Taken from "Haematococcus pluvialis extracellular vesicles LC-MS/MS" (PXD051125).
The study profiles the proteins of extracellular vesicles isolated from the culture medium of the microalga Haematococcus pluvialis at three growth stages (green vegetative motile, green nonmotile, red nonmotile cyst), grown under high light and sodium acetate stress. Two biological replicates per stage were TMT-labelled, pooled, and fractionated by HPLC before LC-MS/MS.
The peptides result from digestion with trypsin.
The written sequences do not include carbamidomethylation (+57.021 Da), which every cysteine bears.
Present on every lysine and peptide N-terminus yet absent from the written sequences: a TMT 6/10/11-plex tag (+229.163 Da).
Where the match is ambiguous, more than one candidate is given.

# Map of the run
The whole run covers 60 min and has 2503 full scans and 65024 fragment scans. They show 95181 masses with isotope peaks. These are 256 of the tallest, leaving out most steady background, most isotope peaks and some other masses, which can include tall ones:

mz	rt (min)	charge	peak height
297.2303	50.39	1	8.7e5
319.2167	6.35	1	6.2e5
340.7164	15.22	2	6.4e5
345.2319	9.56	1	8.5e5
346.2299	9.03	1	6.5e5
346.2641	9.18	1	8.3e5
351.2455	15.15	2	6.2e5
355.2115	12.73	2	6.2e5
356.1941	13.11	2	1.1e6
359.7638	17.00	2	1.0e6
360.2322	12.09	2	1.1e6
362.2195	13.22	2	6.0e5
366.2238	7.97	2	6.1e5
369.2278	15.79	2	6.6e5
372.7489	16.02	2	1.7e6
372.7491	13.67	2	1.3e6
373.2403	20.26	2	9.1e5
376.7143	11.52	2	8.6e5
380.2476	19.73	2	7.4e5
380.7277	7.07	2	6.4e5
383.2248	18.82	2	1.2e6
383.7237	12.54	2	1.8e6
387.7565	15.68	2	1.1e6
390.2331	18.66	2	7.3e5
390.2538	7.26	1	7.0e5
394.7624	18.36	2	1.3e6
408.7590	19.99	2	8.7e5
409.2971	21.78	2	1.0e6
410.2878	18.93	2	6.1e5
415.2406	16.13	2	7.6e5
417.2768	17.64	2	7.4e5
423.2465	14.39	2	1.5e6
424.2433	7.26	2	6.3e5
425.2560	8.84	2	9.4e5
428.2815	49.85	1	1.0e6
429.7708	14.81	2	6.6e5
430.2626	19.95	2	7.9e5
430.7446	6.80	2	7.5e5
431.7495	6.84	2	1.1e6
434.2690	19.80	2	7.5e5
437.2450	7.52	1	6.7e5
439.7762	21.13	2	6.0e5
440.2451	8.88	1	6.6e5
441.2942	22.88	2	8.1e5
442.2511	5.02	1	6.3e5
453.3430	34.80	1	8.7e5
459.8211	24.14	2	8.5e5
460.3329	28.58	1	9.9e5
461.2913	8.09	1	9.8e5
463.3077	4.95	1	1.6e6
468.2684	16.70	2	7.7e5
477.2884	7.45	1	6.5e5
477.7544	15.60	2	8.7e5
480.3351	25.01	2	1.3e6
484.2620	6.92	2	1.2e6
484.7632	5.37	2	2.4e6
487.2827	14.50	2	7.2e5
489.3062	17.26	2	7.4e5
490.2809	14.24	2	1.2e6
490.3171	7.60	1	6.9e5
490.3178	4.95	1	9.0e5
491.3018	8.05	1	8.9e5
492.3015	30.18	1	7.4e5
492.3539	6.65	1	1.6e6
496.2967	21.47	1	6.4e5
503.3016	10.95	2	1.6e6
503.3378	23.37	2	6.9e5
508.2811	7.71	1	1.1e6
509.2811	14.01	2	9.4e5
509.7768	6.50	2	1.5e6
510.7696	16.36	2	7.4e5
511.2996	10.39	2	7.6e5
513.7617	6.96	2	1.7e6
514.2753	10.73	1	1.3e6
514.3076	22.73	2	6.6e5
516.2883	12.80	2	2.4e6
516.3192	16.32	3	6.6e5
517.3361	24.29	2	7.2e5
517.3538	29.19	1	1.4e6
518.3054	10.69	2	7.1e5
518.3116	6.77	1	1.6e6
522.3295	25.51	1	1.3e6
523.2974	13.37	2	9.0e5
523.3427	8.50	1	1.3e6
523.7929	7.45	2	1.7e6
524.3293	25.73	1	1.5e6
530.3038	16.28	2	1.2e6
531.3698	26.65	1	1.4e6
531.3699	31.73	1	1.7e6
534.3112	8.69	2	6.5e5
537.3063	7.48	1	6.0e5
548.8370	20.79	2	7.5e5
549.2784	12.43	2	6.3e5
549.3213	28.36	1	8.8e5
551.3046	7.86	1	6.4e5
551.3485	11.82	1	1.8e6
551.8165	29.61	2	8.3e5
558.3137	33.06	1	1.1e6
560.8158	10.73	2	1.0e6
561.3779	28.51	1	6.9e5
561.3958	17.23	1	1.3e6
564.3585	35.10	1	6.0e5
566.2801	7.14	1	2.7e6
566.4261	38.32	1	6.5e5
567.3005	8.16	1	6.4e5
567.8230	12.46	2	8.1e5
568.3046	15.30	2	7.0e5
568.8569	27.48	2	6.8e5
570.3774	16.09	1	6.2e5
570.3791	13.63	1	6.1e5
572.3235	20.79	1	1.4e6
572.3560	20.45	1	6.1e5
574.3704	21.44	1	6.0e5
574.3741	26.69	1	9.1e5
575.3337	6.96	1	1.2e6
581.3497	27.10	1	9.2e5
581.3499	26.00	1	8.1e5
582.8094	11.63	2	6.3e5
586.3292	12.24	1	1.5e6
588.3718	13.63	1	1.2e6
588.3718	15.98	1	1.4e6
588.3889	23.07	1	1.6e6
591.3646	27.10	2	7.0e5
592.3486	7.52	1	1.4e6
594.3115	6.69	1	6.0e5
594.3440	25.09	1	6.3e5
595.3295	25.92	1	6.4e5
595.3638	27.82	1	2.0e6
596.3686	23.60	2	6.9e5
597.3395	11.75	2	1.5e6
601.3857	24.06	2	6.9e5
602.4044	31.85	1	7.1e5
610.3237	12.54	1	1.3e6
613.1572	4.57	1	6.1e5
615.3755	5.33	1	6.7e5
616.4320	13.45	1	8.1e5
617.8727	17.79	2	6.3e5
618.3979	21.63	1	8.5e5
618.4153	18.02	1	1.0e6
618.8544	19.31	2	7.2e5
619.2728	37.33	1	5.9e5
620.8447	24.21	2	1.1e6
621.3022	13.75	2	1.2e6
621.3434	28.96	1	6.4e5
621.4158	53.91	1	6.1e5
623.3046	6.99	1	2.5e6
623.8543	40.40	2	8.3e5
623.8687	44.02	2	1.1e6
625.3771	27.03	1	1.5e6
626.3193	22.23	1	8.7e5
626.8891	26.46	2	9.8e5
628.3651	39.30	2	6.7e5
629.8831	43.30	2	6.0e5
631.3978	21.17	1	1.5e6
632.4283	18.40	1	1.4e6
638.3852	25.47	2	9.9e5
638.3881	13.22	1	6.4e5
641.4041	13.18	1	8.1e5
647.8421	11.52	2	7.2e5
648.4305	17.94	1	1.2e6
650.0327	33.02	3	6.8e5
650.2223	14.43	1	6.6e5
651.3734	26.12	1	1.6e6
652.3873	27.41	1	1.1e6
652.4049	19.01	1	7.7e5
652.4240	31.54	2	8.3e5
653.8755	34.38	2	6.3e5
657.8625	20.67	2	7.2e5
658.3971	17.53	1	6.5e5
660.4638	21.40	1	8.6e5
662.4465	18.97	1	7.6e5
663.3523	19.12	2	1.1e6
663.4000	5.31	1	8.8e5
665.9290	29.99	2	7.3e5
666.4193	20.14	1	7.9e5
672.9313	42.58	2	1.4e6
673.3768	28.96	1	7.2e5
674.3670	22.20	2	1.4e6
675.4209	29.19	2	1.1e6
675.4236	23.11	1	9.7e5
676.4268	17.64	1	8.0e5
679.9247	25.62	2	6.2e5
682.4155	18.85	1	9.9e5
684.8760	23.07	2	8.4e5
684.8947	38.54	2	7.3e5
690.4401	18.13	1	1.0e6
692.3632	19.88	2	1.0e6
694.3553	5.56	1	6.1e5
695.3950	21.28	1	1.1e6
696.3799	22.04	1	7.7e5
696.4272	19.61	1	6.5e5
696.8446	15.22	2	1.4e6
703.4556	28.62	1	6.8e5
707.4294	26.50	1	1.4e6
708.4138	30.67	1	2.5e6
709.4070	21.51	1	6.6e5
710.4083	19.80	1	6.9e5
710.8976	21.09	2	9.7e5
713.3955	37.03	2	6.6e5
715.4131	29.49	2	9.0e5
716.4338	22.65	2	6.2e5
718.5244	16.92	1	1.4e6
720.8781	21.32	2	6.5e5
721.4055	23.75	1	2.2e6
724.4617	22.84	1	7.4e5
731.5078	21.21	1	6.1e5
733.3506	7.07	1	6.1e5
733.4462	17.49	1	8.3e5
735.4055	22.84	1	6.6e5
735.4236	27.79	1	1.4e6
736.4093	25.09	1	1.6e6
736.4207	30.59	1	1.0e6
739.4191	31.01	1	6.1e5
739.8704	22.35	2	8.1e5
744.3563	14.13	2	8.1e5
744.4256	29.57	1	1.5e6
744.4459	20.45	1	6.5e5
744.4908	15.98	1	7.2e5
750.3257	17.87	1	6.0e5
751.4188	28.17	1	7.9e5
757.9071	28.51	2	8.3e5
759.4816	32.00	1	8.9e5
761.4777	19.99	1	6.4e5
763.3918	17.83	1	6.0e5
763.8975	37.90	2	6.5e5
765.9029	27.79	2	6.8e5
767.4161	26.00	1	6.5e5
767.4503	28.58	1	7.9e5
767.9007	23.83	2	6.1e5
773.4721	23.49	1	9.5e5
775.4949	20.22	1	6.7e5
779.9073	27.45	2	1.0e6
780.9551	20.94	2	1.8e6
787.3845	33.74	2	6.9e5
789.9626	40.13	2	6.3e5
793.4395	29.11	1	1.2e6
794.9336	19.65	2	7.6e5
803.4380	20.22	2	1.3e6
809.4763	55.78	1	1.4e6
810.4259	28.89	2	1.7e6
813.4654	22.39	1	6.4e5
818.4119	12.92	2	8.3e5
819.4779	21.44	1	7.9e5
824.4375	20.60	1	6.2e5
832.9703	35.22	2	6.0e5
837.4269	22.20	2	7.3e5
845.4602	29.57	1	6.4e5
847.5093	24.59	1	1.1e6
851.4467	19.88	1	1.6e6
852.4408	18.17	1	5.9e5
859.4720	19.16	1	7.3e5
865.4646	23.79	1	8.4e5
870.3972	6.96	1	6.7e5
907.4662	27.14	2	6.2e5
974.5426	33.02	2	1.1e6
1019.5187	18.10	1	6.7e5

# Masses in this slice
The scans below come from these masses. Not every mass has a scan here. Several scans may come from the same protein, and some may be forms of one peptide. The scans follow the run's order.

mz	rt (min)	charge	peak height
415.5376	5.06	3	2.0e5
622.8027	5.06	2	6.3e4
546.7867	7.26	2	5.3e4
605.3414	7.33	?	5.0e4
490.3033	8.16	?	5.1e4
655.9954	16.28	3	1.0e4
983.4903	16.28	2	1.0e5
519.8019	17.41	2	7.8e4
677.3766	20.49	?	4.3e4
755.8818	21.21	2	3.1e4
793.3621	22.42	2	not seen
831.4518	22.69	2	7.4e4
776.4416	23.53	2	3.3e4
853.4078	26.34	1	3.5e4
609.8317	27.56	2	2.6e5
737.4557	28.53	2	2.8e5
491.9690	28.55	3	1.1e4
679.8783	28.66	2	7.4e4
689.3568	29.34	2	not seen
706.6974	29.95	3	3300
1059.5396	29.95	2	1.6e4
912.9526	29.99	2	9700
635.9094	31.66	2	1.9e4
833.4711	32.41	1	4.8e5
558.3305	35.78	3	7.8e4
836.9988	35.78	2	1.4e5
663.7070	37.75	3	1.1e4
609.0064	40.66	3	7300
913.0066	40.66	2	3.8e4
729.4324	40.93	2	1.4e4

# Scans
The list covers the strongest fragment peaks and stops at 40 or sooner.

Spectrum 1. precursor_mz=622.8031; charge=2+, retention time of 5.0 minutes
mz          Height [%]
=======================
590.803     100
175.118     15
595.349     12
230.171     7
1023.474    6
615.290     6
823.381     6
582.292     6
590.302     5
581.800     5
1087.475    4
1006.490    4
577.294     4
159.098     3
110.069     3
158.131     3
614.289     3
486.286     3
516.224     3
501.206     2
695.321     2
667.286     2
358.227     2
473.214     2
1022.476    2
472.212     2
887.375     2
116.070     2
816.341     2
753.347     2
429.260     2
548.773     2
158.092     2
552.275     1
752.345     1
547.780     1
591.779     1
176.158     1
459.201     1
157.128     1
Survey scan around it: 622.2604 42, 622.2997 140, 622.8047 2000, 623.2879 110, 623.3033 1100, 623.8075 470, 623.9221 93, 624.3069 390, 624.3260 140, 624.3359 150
Interpreted peaks: 175.118 = y1, 816.341 = y7, 887.375 = y8, 358.227 = b1, 429.260 = b2, 486.286 = b3, 158.092 = y1-NH3, 695.321 = y6-CH4SO, 752.345 = y7-CH4SO, 823.381 = y8-CH4SO, 753.347 = b5-NH3, 1006.490 = b8-CH4SO, 590.803 = prec-CH4SO++, 614.289 = prec-NH3++, 110.069 = imm(H), 230.171 = intact tag
Ranked matches:
1) QAGHM[Oxidation]GNER - good
Source protein: Large ribosomal subunit protein uL3c (HaLaN_04960, A0A699YPQ9, Haematococcus lacustris)

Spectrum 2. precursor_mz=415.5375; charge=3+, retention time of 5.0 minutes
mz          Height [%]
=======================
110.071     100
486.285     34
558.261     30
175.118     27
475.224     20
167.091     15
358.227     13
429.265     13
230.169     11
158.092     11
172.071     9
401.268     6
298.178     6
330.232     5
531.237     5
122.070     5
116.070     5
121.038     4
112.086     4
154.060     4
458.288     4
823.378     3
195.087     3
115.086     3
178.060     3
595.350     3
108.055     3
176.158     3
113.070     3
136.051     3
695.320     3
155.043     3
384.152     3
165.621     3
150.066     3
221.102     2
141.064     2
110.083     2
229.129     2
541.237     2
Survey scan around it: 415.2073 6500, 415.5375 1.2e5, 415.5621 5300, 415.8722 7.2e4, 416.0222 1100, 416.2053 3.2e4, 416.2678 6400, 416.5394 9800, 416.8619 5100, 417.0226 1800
Same neutral mass as scan 1, in a different charge state and at about the same time. Recurring here: that scan's b1, b2, b3 and y1.
Interpreted peaks: 175.118 = y1, 475.224 = y4, 358.227 = b1, 429.265 = b2, 486.285 = b3, 158.092 = y1-NH3, 558.261 = y5-CH4SO, 695.320 = y6-CH4SO, 823.378 = y8-CH4SO, 330.232 = a1, 401.268 = a2, 458.288 = a3, 167.091 = GH-CO internal, 172.071 = GN internal, 195.087 = GH internal, 110.071 = imm(H), 112.086 = imm(R-NH3), 230.169 = intact tag
Ranked matches:
1) QAGHM[Oxidation]GNER - good
Source protein: Large ribosomal subunit protein uL3c (HaLaN_04960, A0A699YPQ9, Haematococcus lacustris)

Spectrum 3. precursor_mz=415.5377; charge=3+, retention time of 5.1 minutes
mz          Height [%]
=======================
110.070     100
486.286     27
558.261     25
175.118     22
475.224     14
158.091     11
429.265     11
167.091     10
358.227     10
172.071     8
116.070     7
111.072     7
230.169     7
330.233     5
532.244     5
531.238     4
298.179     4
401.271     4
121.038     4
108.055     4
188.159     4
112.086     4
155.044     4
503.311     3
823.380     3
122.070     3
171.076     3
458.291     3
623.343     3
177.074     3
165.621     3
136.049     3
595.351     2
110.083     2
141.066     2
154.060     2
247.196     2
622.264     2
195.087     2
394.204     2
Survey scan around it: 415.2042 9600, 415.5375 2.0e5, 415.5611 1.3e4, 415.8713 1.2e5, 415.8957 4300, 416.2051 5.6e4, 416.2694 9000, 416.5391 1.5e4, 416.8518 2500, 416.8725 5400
Same neutral mass as scan 1, at another charge and at about the same time. The peaks in common include scan 1's b1, b2, b3 and y1.
Interpreted peaks: 175.118 = y1, 475.224 = y4, 622.264 = y5, 358.227 = b1, 429.265 = b2, 486.286 = b3, 623.343 = b4, 158.091 = y1-NH3, 558.261 = y5-CH4SO, 823.380 = y8-CH4SO, 330.233 = a1, 401.271 = a2, 458.291 = a3, 595.351 = a4, 394.204 = prec-CH4SO+++, 167.091 = GH-CO internal, 172.071 = GN internal, 195.087 = GH internal, 110.070 = imm(H), 112.086 = imm(R-NH3), 230.169 = intact tag
Ranked matches:
1) QAGHM[Oxidation]GNER - firm
Source protein: Large ribosomal subunit protein uL3c (HaLaN_04960, A0A699YPQ9, Haematococcus lacustris)

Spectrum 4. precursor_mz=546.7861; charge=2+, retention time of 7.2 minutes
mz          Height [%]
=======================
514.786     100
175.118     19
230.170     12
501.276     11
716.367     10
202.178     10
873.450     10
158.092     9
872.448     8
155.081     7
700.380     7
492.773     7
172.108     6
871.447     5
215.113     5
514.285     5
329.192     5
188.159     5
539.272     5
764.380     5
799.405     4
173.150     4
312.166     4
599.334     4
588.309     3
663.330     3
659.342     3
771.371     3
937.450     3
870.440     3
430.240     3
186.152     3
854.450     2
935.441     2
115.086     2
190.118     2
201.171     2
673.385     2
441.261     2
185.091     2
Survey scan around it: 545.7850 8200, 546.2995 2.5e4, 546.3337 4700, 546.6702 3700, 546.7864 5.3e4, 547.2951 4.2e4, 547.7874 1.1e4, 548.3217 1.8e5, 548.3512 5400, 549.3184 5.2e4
Interpreted peaks: 175.118 = y1, 329.192 = y3, 430.240 = y4, 588.309 = y6, 659.342 = y7, 716.367 = y8, 663.330 = b5, 764.380 = b6, 158.092 = y1-NH3, 215.113 = y2-NH3, 312.166 = y3-NH3, 441.261 = b3-CH4SO, 599.334 = b5-CH4SO, 700.380 = b6-CH4SO, 854.450 = b8-CH4SO, 514.786 = prec-CH4SO++, 230.170 = intact tag
Ranked matches:
1) M[Oxidation]GAGTTPGR - firm
Source protein: Large ribosomal subunit protein uL3c (HaLaN_04960, A0A699YPQ9, Haematococcus lacustris)

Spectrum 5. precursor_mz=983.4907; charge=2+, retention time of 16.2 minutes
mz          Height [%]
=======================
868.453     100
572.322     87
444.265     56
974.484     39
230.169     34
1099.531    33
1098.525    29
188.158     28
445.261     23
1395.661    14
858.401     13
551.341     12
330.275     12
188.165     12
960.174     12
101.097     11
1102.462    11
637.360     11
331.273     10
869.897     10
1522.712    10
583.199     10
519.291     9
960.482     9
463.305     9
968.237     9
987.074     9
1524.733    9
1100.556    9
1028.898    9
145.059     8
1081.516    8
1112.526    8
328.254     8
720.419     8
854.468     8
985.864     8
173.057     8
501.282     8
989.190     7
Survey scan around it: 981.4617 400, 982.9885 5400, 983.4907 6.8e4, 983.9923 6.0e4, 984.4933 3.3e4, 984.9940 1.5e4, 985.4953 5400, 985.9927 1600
Interpreted peaks: 463.305 = y2, 637.360 = y4, 868.453 = y7, 1112.526 = y9, 1522.712 = y14, 444.265 = b2, 501.282 = b3, 572.322 = b4, 854.468 = b7, 1098.525 = b9, 974.484 = prec-H2O++, 145.059 = GS internal, 173.057 = DG internal, 230.169 = intact tag, 1099.531 = b9 M+1
Ranked matches:
1) VDGAPNAEDGSSSSSK - good
Source protein: ABC transmembrane type-1 domain-containing protein (HaLaN_11907, A0A699Z8W8, Haematococcus lacustris)

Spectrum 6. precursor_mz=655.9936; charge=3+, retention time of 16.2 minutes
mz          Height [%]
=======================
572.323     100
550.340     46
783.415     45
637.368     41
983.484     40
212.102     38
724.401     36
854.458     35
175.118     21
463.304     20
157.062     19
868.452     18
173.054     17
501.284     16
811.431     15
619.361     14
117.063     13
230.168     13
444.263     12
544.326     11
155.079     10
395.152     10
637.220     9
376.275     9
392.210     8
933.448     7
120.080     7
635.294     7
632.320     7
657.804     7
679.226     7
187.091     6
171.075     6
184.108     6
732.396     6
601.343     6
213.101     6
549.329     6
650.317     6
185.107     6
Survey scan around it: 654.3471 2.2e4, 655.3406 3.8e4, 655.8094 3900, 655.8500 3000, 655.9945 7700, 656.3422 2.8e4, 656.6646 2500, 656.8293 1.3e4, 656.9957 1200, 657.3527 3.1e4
The same neutral mass as scan 5, in a different charge state and at about the same time. Shared peaks include that scan's b2, b3, b4, b7, y2, y4 and y7.
Interpreted peaks: 376.275 = y1, 463.304 = y2, 550.340 = y3, 637.368 = y4, 724.401 = y5, 811.431 = y6, 868.452 = y7, 444.263 = b2, 501.284 = b3, 572.323 = b4, 783.415 = b6, 854.458 = b7, 983.484 = b8, 619.361 = y4-H2O, 544.326 = a4, 650.317 = prec-NH3+++, 173.054 = DG internal, 184.108 = PN-CO internal, 212.102 = PN internal, 230.168 = intact tag
Ranked matches:
1) VDGAPNAEDGSSSSSK - firm
Source protein: ABC transmembrane type-1 domain-containing protein (HaLaN_11907, A0A699Z8W8, Haematococcus lacustris)

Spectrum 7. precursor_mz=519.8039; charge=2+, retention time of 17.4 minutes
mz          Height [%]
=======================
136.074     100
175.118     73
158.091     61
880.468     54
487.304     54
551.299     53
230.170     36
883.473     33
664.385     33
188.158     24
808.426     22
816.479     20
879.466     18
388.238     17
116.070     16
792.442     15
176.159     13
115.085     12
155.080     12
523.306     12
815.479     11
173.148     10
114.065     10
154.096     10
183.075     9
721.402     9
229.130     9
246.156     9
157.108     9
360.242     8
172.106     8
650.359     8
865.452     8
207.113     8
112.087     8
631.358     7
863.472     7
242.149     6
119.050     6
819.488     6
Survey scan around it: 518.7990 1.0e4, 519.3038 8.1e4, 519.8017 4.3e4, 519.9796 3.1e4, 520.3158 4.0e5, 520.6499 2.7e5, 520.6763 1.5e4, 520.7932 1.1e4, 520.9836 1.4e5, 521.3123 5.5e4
Interpreted peaks: 175.118 = y1, 246.156 = y2, 650.359 = y5, 721.402 = y6, 388.238 = b2, 551.299 = b3, 664.385 = b4, 792.442 = b5, 863.472 = b6, 157.108 = y1-H2O, 158.091 = y1-NH3, 229.130 = y2-NH3, 360.242 = a2, 523.306 = a3, 242.149 = LQ internal, 112.087 = imm(R-NH3), 136.074 = imm(Y), 230.170 = intact tag
Ranked matches:
1) SAYLQAR isolated at M+1 - firm
Source protein: Heat shock protein 12B (HaLaN_11558, A0A699Z8A7, Haematococcus lacustris)

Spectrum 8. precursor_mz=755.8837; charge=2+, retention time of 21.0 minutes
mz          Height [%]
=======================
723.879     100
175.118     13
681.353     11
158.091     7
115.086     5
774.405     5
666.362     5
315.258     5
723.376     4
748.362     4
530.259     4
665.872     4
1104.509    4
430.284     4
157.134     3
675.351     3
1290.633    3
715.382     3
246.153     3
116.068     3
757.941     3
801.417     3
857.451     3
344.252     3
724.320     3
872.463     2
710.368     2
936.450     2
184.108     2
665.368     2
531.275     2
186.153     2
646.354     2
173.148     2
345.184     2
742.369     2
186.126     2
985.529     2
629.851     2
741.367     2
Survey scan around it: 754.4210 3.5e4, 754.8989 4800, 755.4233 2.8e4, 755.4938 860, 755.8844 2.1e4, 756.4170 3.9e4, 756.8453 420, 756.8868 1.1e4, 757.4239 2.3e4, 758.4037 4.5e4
Interpreted peaks: 175.118 = y1, 246.153 = y2, 646.354 = y6, 774.405 = y7, 430.284 = b2, 936.450 = b6, 158.091 = y1-NH3, 1104.509 = y10-CH4SO, 985.529 = b7-CH4SO, 315.258 = a1, 723.879 = prec-CH4SO++
Ranked matches:
1) LSCM[Oxidation]QAISEAR - firm
Source protein: NADP-dependent oxidoreductase domain-containing protein (HaLaN_04350, A0A699YR50, Haematococcus lacustris)

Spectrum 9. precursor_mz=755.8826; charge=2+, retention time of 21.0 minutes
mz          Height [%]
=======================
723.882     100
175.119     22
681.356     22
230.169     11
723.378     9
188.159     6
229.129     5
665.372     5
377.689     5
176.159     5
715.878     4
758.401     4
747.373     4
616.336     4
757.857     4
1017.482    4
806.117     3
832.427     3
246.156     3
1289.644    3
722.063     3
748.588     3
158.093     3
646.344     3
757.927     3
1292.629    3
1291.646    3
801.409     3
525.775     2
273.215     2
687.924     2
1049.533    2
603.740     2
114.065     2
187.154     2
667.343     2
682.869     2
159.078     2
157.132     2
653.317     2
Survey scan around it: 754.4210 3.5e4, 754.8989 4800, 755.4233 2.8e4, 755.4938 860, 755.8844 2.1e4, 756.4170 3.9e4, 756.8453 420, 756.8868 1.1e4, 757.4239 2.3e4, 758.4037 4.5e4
The same precursor as scan 8 and at about the same time. Shared peaks include scan 8's y1, y2 and y6.
Interpreted peaks: 175.119 = y1, 246.156 = y2, 646.344 = y6, 1049.533 = b7, 158.093 = y1-NH3, 229.129 = y2-NH3, 1017.482 = y9-CH4SO, 801.409 = b5-CH4SO, 723.882 = prec-CH4SO++, 747.373 = prec-NH3++, 230.169 = intact tag
Ranked matches:
1) LSCM[Oxidation]QAISEAR - fair
Source protein: NADP-dependent oxidoreductase domain-containing protein (HaLaN_04350, A0A699YR50, Haematococcus lacustris), if the peptide is right

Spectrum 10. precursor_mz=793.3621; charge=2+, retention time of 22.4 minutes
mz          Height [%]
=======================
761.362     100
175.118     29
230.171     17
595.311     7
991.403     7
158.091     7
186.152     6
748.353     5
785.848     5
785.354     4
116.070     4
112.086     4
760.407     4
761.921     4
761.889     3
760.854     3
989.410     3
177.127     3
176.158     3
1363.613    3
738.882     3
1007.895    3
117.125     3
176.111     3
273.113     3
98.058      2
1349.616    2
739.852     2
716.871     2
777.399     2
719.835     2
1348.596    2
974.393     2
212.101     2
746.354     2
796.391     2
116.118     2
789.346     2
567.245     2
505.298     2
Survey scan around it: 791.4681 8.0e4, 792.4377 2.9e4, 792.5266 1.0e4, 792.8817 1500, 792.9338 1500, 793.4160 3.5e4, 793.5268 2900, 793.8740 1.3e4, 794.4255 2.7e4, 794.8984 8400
Interpreted peaks: 175.118 = y1, 991.403 = y8, 595.311 = b3, 158.091 = y1-NH3, 974.393 = y8-NH3, 761.362 = prec-CH4SO++, 112.086 = imm(R-NH3), 230.171 = intact tag
Ranked matches:
1) FAM[Oxidation]PSCEEVDR - tentative
Source protein: J domain-containing protein (HaLaN_10784, A0A6A0AFY5, Haematococcus lacustris), if the peptide is right

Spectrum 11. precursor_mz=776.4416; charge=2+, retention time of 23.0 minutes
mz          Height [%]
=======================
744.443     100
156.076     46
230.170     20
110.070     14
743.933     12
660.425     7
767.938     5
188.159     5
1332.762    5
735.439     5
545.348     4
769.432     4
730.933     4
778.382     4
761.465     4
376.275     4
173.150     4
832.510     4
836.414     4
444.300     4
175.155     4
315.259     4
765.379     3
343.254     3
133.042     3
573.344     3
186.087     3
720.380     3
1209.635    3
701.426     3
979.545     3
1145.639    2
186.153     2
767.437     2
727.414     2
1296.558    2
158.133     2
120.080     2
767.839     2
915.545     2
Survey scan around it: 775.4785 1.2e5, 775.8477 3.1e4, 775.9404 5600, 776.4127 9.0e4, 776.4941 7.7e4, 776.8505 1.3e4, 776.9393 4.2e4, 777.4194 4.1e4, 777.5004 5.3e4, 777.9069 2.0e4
Interpreted peaks: 376.275 = y1, 660.425 = y4, 761.465 = y5, 832.510 = y6, 979.545 = y7, 1209.635 = y9, 343.254 = b1, 444.300 = b2, 573.344 = b3, 720.380 = b4, 744.443 = y5-NH3, 915.545 = y7-CH4SO, 1145.639 = y9-CH4SO, 727.414 = b5-CH4SO, 315.259 = a1, 545.348 = a3, 767.437 = prec-H2O++, 767.938 = prec-NH3++, 186.087 = GQ internal, 230.170 = intact tag
Ranked matches:
1) ITEM[Oxidation]ATGQVK - firm
Source protein: Uncharacterized protein (HaLaN_03157, A0A699YMU5, Haematococcus lacustris)

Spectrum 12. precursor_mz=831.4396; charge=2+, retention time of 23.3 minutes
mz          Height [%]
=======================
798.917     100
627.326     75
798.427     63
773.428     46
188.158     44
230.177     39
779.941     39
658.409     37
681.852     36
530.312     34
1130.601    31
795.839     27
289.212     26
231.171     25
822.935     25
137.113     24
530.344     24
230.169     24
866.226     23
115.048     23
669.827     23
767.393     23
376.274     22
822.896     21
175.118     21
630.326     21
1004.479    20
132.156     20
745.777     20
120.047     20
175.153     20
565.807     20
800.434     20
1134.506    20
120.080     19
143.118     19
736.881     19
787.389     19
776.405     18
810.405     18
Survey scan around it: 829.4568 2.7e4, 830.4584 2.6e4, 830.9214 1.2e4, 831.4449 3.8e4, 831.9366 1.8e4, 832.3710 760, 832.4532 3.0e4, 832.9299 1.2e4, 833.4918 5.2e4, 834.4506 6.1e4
Interpreted peaks: 376.274 = y1, 530.344 = y3, 658.409 = y5, 773.428 = y6, 1130.601 = y9, 565.807 = y9++, 1004.479 = b7, 822.935 = prec-NH3++, 230.169 = intact tag
Ranked matches:
1) ACAPYPDGAPGK - good
Source protein: Heat shock protein 12B (HaLaN_11558, A0A699Z8A7, Haematococcus lacustris)

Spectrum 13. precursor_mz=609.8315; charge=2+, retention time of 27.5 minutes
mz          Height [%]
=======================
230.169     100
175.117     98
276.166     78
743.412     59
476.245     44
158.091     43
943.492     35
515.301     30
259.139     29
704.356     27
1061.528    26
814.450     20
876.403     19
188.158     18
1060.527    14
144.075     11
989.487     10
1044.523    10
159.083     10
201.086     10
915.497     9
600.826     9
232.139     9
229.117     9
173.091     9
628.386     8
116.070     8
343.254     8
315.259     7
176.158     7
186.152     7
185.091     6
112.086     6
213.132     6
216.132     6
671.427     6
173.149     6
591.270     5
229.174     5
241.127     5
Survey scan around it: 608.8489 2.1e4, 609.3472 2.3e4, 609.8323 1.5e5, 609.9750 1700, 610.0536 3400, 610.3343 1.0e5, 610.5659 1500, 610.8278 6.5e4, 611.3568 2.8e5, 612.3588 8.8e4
Interpreted peaks: 175.117 = y1, 276.166 = y2, 476.245 = y4, 591.270 = y5, 704.356 = y6, 876.403 = y8, 343.254 = b1, 515.301 = b3, 628.386 = b4, 743.412 = b5, 814.450 = b6, 943.492 = b7, 158.091 = y1-NH3, 259.139 = y2-NH3, 315.259 = a1, 915.497 = a7, 600.826 = prec-H2O++, 173.091 = AE-CO internal, 201.086 = AE internal, 229.117 = DL internal, 112.086 = imm(R-NH3), 230.169 = intact tag
Ranked matches:
1) LGDLDAETR - firm
Source protein: Nuclear movement family protein (HaLaN_23232, A0A699ZRI5, Haematococcus lacustris)

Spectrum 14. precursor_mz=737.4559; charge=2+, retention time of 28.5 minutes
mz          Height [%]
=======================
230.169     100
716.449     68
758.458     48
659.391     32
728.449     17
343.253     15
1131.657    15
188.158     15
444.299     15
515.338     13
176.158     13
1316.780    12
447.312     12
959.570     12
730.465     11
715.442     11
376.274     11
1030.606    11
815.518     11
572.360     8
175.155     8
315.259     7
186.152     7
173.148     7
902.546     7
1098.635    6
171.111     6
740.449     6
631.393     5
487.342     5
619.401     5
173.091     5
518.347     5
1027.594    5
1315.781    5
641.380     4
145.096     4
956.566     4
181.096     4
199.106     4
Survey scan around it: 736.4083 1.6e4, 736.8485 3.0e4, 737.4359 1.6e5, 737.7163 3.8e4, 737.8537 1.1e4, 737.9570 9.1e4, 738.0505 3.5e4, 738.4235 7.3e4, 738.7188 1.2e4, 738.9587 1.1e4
Interpreted peaks: 376.274 = y1, 447.312 = y2, 518.347 = y3, 619.401 = y4, 716.449 = y5, 815.518 = y6, 902.546 = y7, 959.570 = y8, 1030.606 = y9, 1131.657 = y10, 343.253 = b1, 444.299 = b2, 515.338 = b3, 572.360 = b4, 659.391 = b5, 758.458 = b6, 956.566 = b8, 1027.594 = b9, 1098.635 = b10, 641.380 = b5-H2O, 740.449 = b6-H2O, 315.259 = a1, 487.342 = a3, 631.393 = a5, 730.465 = a6, 728.449 = prec-H2O++, 145.096 = TA-CO internal, 171.111 = PT-CO internal, 173.091 = TA internal, 181.096 = PT-H2O internal, 199.106 = PT internal, 230.169 = intact tag
Ranked matches:
1) LTAGSVPTAAK - firm
Source protein: NADP-dependent oxidoreductase domain-containing protein (HaLaN_04350, A0A699YR50, Haematococcus lacustris)

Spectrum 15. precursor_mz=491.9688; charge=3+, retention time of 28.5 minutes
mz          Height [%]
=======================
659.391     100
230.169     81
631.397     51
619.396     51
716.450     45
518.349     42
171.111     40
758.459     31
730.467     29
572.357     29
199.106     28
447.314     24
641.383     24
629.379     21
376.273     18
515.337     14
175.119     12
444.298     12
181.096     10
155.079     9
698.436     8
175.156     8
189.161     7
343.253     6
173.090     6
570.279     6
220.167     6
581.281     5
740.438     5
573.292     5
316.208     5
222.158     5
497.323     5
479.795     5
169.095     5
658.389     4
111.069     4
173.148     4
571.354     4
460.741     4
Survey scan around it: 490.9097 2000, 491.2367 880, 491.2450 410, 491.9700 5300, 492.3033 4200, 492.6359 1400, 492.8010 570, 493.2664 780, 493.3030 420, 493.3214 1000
Same neutral mass as scan 14, at another charge and at about the same time. Shared peaks include scan 14's b4, b5, b6, y1, y2, y3, y4 and y5.
Interpreted peaks: 376.273 = y1, 447.314 = y2, 518.349 = y3, 619.396 = y4, 716.450 = y5, 343.253 = b1, 444.298 = b2, 515.337 = b3, 572.357 = b4, 659.391 = b5, 758.459 = b6, 698.436 = y5-H2O, 497.323 = b3-H2O, 641.383 = b5-H2O, 740.438 = b6-H2O, 631.397 = a5, 730.467 = a6, 171.111 = PT-CO internal, 173.090 = TA internal, 181.096 = PT-H2O internal, 199.106 = PT internal, 230.169 = intact tag
Ranked matches:
1) LTAGSVPTAAK - good
Source protein: NADP-dependent oxidoreductase domain-containing protein (HaLaN_04350, A0A699YR50, Haematococcus lacustris)

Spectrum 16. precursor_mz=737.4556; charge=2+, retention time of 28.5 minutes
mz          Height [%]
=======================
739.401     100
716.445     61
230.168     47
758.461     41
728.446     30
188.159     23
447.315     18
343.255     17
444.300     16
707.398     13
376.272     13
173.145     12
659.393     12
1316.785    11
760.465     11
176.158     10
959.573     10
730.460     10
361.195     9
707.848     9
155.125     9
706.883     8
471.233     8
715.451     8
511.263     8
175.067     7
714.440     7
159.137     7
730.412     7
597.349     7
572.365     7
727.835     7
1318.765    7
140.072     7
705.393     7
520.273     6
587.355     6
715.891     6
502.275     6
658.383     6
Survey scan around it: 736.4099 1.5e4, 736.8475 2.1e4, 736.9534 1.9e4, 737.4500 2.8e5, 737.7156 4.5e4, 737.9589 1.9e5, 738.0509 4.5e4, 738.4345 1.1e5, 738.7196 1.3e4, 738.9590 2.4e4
Same precursor as scan 14 and at about the same time. Shared peaks include scan 14's b2, b4, b5, b6, y1, y2, y5 and y8.
Interpreted peaks: 376.272 = y1, 447.315 = y2, 716.445 = y5, 959.573 = y8, 343.255 = b1, 444.300 = b2, 572.365 = b4, 659.393 = b5, 758.461 = b6, 728.446 = prec-H2O++
Ranked matches:
1) LTAGSVPTAAK - firm
Source protein: NADP-dependent oxidoreductase domain-containing protein (HaLaN_04350, A0A699YR50, Haematococcus lacustris)

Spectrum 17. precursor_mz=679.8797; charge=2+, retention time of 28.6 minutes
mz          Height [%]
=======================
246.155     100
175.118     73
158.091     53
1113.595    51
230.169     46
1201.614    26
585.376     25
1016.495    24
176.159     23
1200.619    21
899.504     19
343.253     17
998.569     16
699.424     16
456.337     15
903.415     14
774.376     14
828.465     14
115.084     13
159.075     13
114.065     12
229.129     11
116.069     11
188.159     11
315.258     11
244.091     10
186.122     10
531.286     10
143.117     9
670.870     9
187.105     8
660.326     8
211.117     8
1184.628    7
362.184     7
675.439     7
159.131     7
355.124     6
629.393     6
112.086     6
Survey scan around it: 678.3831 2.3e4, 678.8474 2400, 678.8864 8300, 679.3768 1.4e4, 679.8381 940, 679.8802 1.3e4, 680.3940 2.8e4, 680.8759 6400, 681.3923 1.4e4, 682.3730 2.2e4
Interpreted peaks: 175.118 = y1, 246.155 = y2, 531.286 = y5, 660.326 = y6, 774.376 = y7, 903.415 = y8, 1016.495 = y9, 343.253 = b1, 456.337 = b2, 585.376 = b3, 699.424 = b4, 828.465 = b5, 899.504 = b6, 998.569 = b7, 1113.595 = b8, 1184.628 = b9, 158.091 = y1-NH3, 229.129 = y2-NH3, 315.258 = a1, 670.870 = prec-H2O++, 244.091 = EN internal, 112.086 = imm(R-NH3), 230.169 = intact tag
Ranked matches:
1) LLENEAVDAR - firm
Source protein: Carotene biosynthesis-related protein (Q2KNZ3, Haematococcus lacustris)

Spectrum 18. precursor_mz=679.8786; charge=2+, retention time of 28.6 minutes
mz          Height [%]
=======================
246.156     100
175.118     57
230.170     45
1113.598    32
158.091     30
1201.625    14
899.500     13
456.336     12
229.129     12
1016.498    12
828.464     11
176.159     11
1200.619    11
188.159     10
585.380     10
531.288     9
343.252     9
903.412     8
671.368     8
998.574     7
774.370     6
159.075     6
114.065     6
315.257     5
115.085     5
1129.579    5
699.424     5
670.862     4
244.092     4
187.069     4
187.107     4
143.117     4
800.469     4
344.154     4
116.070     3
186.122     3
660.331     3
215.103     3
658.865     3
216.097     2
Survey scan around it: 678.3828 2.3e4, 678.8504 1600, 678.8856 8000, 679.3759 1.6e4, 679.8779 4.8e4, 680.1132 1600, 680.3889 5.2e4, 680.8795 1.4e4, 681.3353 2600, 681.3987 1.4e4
The same precursor as scan 17 and at about the same time. The peaks in common include scan 17's b8, y1, y2, y5, y6, y7, y8 and y9.
Interpreted peaks: 175.118 = y1, 246.156 = y2, 531.288 = y5, 660.331 = y6, 774.370 = y7, 903.412 = y8, 1016.498 = y9, 343.252 = b1, 456.336 = b2, 585.380 = b3, 699.424 = b4, 828.464 = b5, 899.500 = b6, 998.574 = b7, 1113.598 = b8, 158.091 = y1-NH3, 229.129 = y2-NH3, 344.154 = y3-NH3, 315.257 = a1, 800.469 = a5, 671.368 = prec-NH3++, 159.075 = DA-CO internal, 187.069 = DA internal, 187.107 = VD-CO internal, 215.103 = VD internal, 216.097 = EN-CO internal, 244.092 = EN internal, 230.170 = intact tag
Ranked matches:
1) LLENEAVDAR - firm
Source protein: Carotene biosynthesis-related protein (Q2KNZ3, Haematococcus lacustris)

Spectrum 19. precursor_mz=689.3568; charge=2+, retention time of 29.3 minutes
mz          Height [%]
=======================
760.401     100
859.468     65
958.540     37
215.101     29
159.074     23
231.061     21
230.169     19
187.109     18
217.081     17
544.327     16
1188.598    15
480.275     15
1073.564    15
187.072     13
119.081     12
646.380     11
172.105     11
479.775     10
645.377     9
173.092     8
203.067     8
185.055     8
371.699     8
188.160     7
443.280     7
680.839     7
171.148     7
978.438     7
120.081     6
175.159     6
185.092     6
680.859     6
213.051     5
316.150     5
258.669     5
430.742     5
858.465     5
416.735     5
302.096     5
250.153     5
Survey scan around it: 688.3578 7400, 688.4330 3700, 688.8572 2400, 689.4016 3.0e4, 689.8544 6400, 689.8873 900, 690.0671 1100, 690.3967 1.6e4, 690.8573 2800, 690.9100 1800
Interpreted peaks: 978.438 = y9, 544.327 = b4, 680.839 = prec-NH3++, 230.169 = intact tag
Ranked matches:
1) IGSGCGEQ[Deamidated]LAR - speculative
2) IGSGCGEQLAR isolated at M+1 - speculative
Source protein: Uncharacterized protein (HaLaN_08759, A0A699Z1T1, Haematococcus lacustris), if the peptide is right

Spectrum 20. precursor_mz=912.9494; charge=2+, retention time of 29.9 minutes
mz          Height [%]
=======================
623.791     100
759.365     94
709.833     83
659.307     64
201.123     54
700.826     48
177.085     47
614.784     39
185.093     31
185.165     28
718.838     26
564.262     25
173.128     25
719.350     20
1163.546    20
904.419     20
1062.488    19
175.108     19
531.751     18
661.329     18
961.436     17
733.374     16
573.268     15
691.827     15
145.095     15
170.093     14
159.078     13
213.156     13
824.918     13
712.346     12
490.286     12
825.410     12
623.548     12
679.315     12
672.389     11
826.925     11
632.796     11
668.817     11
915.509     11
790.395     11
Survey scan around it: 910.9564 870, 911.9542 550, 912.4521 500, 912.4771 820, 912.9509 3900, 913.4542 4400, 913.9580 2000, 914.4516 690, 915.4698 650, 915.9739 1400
Interpreted peaks: 177.085 = y2, 490.286 = y5, 661.329 = b4, 904.419 = b7, 961.436 = b8, 1062.488 = b9, 1163.546 = b10, 159.078 = y2-H2O
Ranked matches:
1) TNDTAGDGTTTATVLSA - good
Source protein: Uncharacterized protein (HaLaN_12736, A0A699ZAR4, Haematococcus lacustris)

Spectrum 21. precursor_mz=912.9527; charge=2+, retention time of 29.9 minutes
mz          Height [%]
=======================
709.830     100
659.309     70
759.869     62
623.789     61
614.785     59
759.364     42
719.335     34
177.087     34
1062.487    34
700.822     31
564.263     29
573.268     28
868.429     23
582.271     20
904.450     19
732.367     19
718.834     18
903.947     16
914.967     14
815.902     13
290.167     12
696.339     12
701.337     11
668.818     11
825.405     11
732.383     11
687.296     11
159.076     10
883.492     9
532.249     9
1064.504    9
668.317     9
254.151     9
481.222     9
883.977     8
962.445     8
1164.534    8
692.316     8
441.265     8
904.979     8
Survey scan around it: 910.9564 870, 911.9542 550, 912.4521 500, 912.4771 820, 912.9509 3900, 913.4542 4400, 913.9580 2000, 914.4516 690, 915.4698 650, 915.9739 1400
Interpreted peaks: 177.087 = y2, 290.167 = y3, 732.367 = b5, 1062.487 = b9, 159.076 = y2-H2O, 903.947 = prec-H2O++, 904.450 = prec-NH3++
Ranked matches:
1) TNDTAGDGTTTATVLSA - good
Source protein: Uncharacterized protein (HaLaN_12736, A0A699ZAR4, Haematococcus lacustris)

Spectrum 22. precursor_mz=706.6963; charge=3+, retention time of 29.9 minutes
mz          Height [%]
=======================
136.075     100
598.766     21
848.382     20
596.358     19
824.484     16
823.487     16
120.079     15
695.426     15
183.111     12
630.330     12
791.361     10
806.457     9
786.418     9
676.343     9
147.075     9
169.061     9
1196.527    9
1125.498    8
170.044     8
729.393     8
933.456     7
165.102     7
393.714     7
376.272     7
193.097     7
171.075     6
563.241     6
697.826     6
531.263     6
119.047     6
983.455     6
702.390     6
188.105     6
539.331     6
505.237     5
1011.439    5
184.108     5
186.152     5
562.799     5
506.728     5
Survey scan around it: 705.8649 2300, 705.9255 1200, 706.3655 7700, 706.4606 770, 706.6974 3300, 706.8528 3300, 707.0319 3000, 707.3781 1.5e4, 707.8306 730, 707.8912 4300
Interpreted peaks: 376.272 = y1, 539.331 = y2, 596.358 = y3, 695.426 = y4, 823.487 = y5, 676.343 = b4, 791.361 = b5, 848.382 = b6, 1011.439 = b7, 1125.498 = b8, 1196.527 = b9, 806.457 = y5-NH3, 983.455 = a7, 136.075 = imm(Y), 824.484 = y5 M+1
Ranked matches:
1) TDETDGYNAVQVGYK - firm
Source protein: Large ribosomal subunit protein uL3c (HaLaN_04960, A0A699YPQ9, Haematococcus lacustris)

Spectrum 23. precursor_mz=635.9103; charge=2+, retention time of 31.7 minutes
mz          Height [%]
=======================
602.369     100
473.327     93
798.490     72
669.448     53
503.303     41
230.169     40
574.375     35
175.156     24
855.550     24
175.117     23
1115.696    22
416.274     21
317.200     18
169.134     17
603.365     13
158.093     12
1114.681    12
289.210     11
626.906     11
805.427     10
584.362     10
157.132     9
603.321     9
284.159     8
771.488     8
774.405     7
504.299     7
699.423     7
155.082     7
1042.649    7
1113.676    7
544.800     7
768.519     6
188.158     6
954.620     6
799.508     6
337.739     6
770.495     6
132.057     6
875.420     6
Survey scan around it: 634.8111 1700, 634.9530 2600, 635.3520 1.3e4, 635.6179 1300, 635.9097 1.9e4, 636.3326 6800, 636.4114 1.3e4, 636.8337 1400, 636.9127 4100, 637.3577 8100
Interpreted peaks: 473.327 = y2, 669.448 = y4, 768.519 = y5, 855.550 = y6, 954.620 = y7, 317.200 = b1, 416.274 = b2, 503.303 = b3, 602.369 = b4, 699.423 = b5, 798.490 = b6, 584.362 = b4-H2O, 289.210 = a1, 574.375 = a4, 770.495 = a6, 626.906 = prec-H2O++, 284.159 = SVP internal, 230.169 = intact tag
Ranked matches:
1) SVSVPVPK - firm
Source protein: Nuclear movement family protein (HaLaN_23232, A0A699ZRI5, Haematococcus lacustris)

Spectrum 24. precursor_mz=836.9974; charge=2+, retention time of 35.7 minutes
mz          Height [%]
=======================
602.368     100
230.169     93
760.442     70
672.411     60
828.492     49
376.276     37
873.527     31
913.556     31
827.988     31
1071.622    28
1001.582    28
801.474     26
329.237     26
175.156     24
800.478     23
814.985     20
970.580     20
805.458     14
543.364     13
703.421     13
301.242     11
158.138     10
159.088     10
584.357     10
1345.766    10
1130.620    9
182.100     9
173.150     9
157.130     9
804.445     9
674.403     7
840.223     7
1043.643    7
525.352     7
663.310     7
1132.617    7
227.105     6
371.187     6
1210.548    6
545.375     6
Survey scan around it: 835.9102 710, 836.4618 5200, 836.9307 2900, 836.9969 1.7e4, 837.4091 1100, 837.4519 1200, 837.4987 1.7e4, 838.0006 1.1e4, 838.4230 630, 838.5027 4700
Interpreted peaks: 376.276 = y1, 602.368 = y3, 703.421 = y4, 760.442 = y5, 873.527 = y6, 1001.582 = y7, 1130.620 = y8, 329.237 = b1, 543.364 = b3, 672.411 = b4, 800.478 = b5, 913.556 = b6, 970.580 = b7, 1071.622 = b8, 584.357 = y3-H2O, 525.352 = b3-H2O, 301.242 = a1, 827.988 = prec-H2O++, 828.492 = prec-NH3++, 227.105 = PE internal, 230.169 = intact tag
Ranked matches:
1) VTIEQLGTPEK - firm
Source protein: PsbP domain-containing protein (HaLaN_31923, A0A6A0AJB6, Haematococcus lacustris)

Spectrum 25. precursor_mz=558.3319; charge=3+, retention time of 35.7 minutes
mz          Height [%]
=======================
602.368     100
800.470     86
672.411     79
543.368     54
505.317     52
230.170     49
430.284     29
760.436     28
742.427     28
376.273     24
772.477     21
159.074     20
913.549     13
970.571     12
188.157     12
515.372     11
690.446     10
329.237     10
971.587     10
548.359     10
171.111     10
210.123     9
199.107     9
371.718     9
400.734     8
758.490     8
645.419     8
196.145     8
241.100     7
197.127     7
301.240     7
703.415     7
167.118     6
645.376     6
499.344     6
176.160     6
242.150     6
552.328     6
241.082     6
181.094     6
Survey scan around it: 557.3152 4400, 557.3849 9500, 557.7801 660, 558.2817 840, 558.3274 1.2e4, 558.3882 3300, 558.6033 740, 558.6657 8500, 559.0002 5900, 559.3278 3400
The same neutral mass as scan 24, at another charge and at about the same time. The peaks in common include scan 24's b4, b5, b6, b7, y1, y3, y4 and y5.
Interpreted peaks: 376.273 = y1, 505.317 = y2, 602.368 = y3, 703.415 = y4, 760.436 = y5, 329.237 = b1, 430.284 = b2, 543.368 = b3, 672.411 = b4, 800.470 = b5, 913.549 = b6, 970.571 = b7, 742.427 = y5-H2O, 371.718 = y5-H2O++, 301.240 = a1, 515.372 = a3, 772.477 = a5, 552.328 = prec-H2O+++, 159.074 = GT internal, 171.111 = LG internal, 181.094 = TP-H2O internal, 199.107 = TP internal, 242.150 = QL internal, 230.170 = intact tag
Ranked matches:
1) VTIEQLGTPEK - firm
Source protein: PsbP domain-containing protein (HaLaN_31923, A0A6A0AJB6, Haematococcus lacustris)

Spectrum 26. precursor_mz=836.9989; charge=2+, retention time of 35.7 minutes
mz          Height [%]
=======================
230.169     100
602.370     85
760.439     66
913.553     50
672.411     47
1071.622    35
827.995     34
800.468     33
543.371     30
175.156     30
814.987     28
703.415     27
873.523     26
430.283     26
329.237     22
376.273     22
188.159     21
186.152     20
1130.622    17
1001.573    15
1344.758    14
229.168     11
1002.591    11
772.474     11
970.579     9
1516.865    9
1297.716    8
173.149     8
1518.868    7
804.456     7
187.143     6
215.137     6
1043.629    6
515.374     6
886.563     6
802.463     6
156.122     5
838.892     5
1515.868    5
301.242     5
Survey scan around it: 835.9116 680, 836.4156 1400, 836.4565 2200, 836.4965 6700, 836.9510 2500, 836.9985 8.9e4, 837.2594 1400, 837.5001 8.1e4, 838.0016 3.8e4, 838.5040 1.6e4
The same precursor as scan 24 and at about the same time. Shared peaks include that scan's b8, y1, y3, y4, y5, y6, y7 and y8.
Interpreted peaks: 376.273 = y1, 602.370 = y3, 703.415 = y4, 760.439 = y5, 873.523 = y6, 1001.573 = y7, 1130.622 = y8, 1344.758 = y10, 329.237 = b1, 430.283 = b2, 543.371 = b3, 672.411 = b4, 800.468 = b5, 913.553 = b6, 970.579 = b7, 1071.622 = b8, 1297.716 = b10, 301.242 = a1, 515.374 = a3, 772.474 = a5, 1043.629 = a8, 827.995 = prec-H2O++, 187.143 = TI-CO internal, 215.137 = TI internal, 230.169 = intact tag
Ranked matches:
1) VTIEQLGTPEK - firm
Source protein: PsbP domain-containing protein (HaLaN_31923, A0A6A0AJB6, Haematococcus lacustris)

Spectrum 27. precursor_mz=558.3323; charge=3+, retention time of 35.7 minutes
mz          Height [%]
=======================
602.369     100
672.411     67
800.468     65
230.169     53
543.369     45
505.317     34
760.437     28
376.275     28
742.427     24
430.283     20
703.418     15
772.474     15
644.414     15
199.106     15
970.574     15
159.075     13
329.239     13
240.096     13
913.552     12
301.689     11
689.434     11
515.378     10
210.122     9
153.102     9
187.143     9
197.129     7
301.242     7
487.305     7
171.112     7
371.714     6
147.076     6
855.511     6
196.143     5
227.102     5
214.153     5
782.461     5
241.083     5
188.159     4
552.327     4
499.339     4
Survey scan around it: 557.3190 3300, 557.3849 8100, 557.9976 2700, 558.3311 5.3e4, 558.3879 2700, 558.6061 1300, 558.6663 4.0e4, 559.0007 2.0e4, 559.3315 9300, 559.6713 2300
The same precursor as scan 25 and at about the same time. Recurring here: that scan's b5, b6, b7, y1, y2, y3, y4 and y5.
Interpreted peaks: 376.275 = y1, 505.317 = y2, 602.369 = y3, 301.689 = y3++, 703.418 = y4, 760.437 = y5, 329.239 = b1, 430.283 = b2, 543.369 = b3, 672.411 = b4, 800.468 = b5, 913.552 = b6, 970.574 = b7, 487.305 = y2-H2O, 742.427 = y5-H2O, 371.714 = y5-H2O++, 855.511 = y6-H2O, 782.461 = b5-H2O, 301.242 = a1, 515.378 = a3, 644.414 = a4, 772.474 = a5, 552.327 = prec-H2O+++, 159.075 = GT internal, 171.112 = LG internal, 199.106 = TP internal, 227.102 = PE internal, 230.169 = intact tag
Ranked matches:
1) VTIEQLGTPEK - firm
Source protein: PsbP domain-containing protein (HaLaN_31923, A0A6A0AJB6, Haematococcus lacustris)

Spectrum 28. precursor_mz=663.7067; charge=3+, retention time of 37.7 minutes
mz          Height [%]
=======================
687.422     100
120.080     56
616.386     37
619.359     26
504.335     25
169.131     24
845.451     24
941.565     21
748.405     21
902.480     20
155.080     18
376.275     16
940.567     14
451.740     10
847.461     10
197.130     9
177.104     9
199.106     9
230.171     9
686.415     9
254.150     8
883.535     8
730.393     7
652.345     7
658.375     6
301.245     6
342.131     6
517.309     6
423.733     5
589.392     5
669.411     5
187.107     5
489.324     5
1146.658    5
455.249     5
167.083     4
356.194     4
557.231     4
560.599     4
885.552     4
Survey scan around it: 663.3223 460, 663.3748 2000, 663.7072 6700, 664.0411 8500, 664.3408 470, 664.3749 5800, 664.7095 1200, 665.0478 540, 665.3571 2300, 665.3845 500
Interpreted peaks: 376.275 = y1, 504.335 = y2, 619.359 = y3, 748.405 = y4, 845.451 = y5, 902.480 = y6, 451.740 = y6++, 517.309 = b3, 616.386 = b4, 687.422 = b5, 883.535 = b7, 940.567 = b8, 730.393 = y4-H2O, 669.411 = b5-H2O, 301.245 = a1, 489.324 = a3, 155.080 = GP internal, 169.131 = PV-CO internal, 197.130 = PV internal, 254.150 = PVG internal, 342.131 = PED internal, 120.080 = imm(F), 230.171 = intact tag
Ranked matches:
1) VSTVAPVGFGPEDQK - firm
Source protein: Uncharacterized protein (HaLaN_19180, A0A699ZL72, Haematococcus lacustris)

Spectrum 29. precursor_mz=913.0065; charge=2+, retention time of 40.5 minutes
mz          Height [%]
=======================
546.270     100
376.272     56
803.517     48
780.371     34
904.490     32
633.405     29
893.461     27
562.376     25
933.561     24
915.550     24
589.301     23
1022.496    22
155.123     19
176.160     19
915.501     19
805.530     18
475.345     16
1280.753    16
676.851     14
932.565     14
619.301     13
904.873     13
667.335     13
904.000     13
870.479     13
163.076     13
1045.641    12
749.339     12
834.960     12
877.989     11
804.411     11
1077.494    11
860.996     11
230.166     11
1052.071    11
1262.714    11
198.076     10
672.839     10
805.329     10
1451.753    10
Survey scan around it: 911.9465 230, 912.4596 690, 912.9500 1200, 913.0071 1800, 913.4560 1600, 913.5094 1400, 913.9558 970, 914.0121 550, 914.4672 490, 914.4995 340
Interpreted peaks: 376.272 = y1, 475.345 = y2, 562.376 = y3, 633.405 = y4, 803.517 = y6, 932.565 = y7, 1045.641 = y8, 546.270 = b3, 780.371 = b5, 893.461 = b6, 1022.496 = b7, 1262.714 = y10-NH3, 904.000 = prec-H2O++, 904.490 = prec-NH3++
Ranked matches:
1) SNDAYLEGLASVK - firm
Source protein: NADP-dependent oxidoreductase domain-containing protein (HaLaN_04350, A0A699YR50, Haematococcus lacustris)

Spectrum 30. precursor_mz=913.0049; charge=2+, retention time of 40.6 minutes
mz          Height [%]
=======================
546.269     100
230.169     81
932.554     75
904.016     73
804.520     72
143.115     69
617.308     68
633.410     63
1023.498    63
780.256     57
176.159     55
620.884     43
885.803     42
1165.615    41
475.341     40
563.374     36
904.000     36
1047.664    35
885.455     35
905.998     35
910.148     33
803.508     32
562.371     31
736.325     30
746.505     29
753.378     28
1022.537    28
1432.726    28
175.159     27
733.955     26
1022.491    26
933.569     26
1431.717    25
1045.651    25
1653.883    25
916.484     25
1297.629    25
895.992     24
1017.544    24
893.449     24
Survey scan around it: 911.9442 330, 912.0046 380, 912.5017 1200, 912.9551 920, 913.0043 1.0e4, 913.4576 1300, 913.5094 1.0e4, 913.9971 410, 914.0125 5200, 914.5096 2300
Same precursor as scan 29 and at about the same time. Recurring here: that scan's b6, b7, y2, y3, y4, y6, y7 and y8.
Interpreted peaks: 475.341 = y2, 562.371 = y3, 633.410 = y4, 803.508 = y6, 932.554 = y7, 1045.651 = y8, 546.269 = b3, 617.308 = b4, 893.449 = b6, 1022.491 = b7, 1431.717 = b12-H2O, 1432.726 = b12-NH3, 904.000 = prec-H2O++, 230.169 = intact tag
Ranked matches:
1) SNDAYLEGLASVK - firm
Source protein: NADP-dependent oxidoreductase domain-containing protein (HaLaN_04350, A0A699YR50, Haematococcus lacustris)

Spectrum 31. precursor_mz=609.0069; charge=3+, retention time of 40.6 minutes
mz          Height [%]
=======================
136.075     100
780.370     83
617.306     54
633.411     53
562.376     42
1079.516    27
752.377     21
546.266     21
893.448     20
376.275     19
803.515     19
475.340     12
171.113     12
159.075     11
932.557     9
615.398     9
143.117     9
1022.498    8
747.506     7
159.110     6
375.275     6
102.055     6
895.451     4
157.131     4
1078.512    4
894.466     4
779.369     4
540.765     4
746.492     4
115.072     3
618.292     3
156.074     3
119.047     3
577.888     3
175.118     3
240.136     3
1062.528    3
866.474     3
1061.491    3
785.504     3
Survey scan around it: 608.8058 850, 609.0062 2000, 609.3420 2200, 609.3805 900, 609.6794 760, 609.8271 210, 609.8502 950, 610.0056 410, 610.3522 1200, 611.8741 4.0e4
Same neutral mass as scan 29, in a different charge state and at about the same time. Shared peaks include that scan's b6, b7, y1, y2, y3, y4, y6 and y7.
Interpreted peaks: 376.275 = y1, 475.340 = y2, 562.376 = y3, 633.411 = y4, 746.492 = y5, 803.515 = y6, 932.557 = y7, 546.266 = b3, 617.306 = b4, 780.370 = b5, 893.448 = b6, 1022.498 = b7, 1079.516 = b8, 615.398 = y4-H2O, 785.504 = y6-H2O, 752.377 = a5, 143.117 = GL-CO internal, 159.075 = AS internal, 171.113 = GL internal, 102.055 = imm(E), 136.075 = imm(Y)
Ranked matches:
1) SNDAYLEGLASVK - firm
Source protein: NADP-dependent oxidoreductase domain-containing protein (HaLaN_04350, A0A699YR50, Haematococcus lacustris)

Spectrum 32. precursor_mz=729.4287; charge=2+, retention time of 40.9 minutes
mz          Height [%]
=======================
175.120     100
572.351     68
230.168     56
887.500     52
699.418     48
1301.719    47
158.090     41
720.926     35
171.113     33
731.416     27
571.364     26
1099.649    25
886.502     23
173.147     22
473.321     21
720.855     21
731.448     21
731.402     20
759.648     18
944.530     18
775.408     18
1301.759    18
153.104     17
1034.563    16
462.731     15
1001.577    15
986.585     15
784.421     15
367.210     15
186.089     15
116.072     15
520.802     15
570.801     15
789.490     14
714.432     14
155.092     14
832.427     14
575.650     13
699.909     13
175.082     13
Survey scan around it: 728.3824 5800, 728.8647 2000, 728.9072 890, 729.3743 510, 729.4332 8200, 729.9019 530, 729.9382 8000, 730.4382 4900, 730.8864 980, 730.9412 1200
Interpreted peaks: 175.120 = y1, 572.351 = y5, 887.500 = y8, 1099.649 = y10, 571.364 = b3, 886.502 = b6, 158.090 = y1-NH3, 720.926 = prec-NH3++, 230.168 = intact tag
Ranked matches:
1) EVLISDGILNR - good
Source protein: Uncharacterized protein (HaLaN_19415, A0A699ZTL5, Haematococcus lacustris)

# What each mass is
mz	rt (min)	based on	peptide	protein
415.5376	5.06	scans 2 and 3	QAGHM[Oxidation]GNER	Large ribosomal subunit protein uL3c (A0A699YPQ9)
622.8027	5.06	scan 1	QAGHM[Oxidation]GNER	Large ribosomal subunit protein uL3c (A0A699YPQ9)
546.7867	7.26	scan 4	M[Oxidation]GAGTTPGR	Large ribosomal subunit protein uL3c (A0A699YPQ9)
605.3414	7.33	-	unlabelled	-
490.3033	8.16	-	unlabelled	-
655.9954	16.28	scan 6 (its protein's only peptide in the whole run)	VDGAPNAEDGSSSSSK	ABC transmembrane type-1 domain-containing protein (A0A699Z8W8) (rests on one peptide)
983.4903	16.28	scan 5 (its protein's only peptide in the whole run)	VDGAPNAEDGSSSSSK	ABC transmembrane type-1 domain-containing protein (A0A699Z8W8) (rests on one peptide)
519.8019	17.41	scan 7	SAYLQAR isolated at M+1	Heat shock protein 12B (A0A699Z8A7)
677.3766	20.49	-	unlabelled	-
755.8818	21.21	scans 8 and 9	LSCM[Oxidation]QAISEAR	NADP-dependent oxidoreductase domain-containing protein (A0A699YR50)
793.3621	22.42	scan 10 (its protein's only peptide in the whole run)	FAM[Oxidation]PSCEEVDR (uncertain)	J domain-containing protein (A0A6A0AFY5), if the peptide is right (rests on one peptide)
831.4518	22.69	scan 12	ACAPYPDGAPGK	Heat shock protein 12B (A0A699Z8A7)
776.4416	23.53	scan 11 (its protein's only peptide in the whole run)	ITEM[Oxidation]ATGQVK	Uncharacterized protein (A0A699YMU5) (rests on one peptide)
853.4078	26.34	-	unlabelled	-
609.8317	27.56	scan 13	LGDLDAETR	Nuclear movement family protein (A0A699ZRI5)
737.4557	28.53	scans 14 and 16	LTAGSVPTAAK	NADP-dependent oxidoreductase domain-containing protein (A0A699YR50)
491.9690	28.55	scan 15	LTAGSVPTAAK	NADP-dependent oxidoreductase domain-containing protein (A0A699YR50)
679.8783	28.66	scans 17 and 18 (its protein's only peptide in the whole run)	LLENEAVDAR	Carotene biosynthesis-related protein (Q2KNZ3) (rests on one peptide)
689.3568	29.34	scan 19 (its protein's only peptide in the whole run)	IGSGCGEQ[Deamidated]LAR (only a guess)	Uncharacterized protein (A0A699Z1T1), if the peptide is right (rests on one peptide)
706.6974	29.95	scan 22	TDETDGYNAVQVGYK	Large ribosomal subunit protein uL3c (A0A699YPQ9)
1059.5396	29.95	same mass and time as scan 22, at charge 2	TDETDGYNAVQVGYK	Large ribosomal subunit protein uL3c (A0A699YPQ9)
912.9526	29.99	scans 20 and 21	TNDTAGDGTTTATVLSA	Uncharacterized protein (A0A699ZAR4)
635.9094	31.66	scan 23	SVSVPVPK	Nuclear movement family protein (A0A699ZRI5)
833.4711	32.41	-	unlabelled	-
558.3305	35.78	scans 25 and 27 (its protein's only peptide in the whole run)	VTIEQLGTPEK	PsbP domain-containing protein (A0A6A0AJB6) (rests on one peptide)
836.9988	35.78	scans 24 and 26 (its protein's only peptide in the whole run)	VTIEQLGTPEK	PsbP domain-containing protein (A0A6A0AJB6) (rests on one peptide)
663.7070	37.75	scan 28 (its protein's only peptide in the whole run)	VSTVAPVGFGPEDQK	Uncharacterized protein (A0A699ZL72) (rests on one peptide)
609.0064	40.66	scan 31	SNDAYLEGLASVK	NADP-dependent oxidoreductase domain-containing protein (A0A699YR50)
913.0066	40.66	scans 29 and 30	SNDAYLEGLASVK	NADP-dependent oxidoreductase domain-containing protein (A0A699YR50)
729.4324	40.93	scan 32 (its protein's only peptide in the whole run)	EVLISDGILNR	Uncharacterized protein (A0A699ZTL5) (rests on one peptide)

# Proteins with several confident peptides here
- Scans 1, 2, 3, 4 and 22: 3 peptides of Large ribosomal subunit protein uL3c (HaLaN_04960, A0A699YPQ9, Haematococcus lacustris). These scans cover residues 82-96, 192-200 and 207-215 of its 259 residues.
- Scans 7 and 12: 2 peptides of Heat shock protein 12B (HaLaN_11558, A0A699Z8A7, Haematococcus lacustris). These scans cover residues 412-418 and 469-480 of its 593 residues.
- Scans 8, 14, 15, 16, 29, 30 and 31: 3 peptides of NADP-dependent oxidoreductase domain-containing protein (HaLaN_04350, A0A699YR50, Haematococcus lacustris). These scans cover residues 38-48, 75-87 and 191-201 of its 267 residues. Scan 9 may belong here too.
- Scans 13 and 23: 2 peptides of Nuclear movement family protein (HaLaN_23232, A0A699ZRI5, Haematococcus lacustris). These scans cover residues 272-279 and 363-371 of its 463 residues.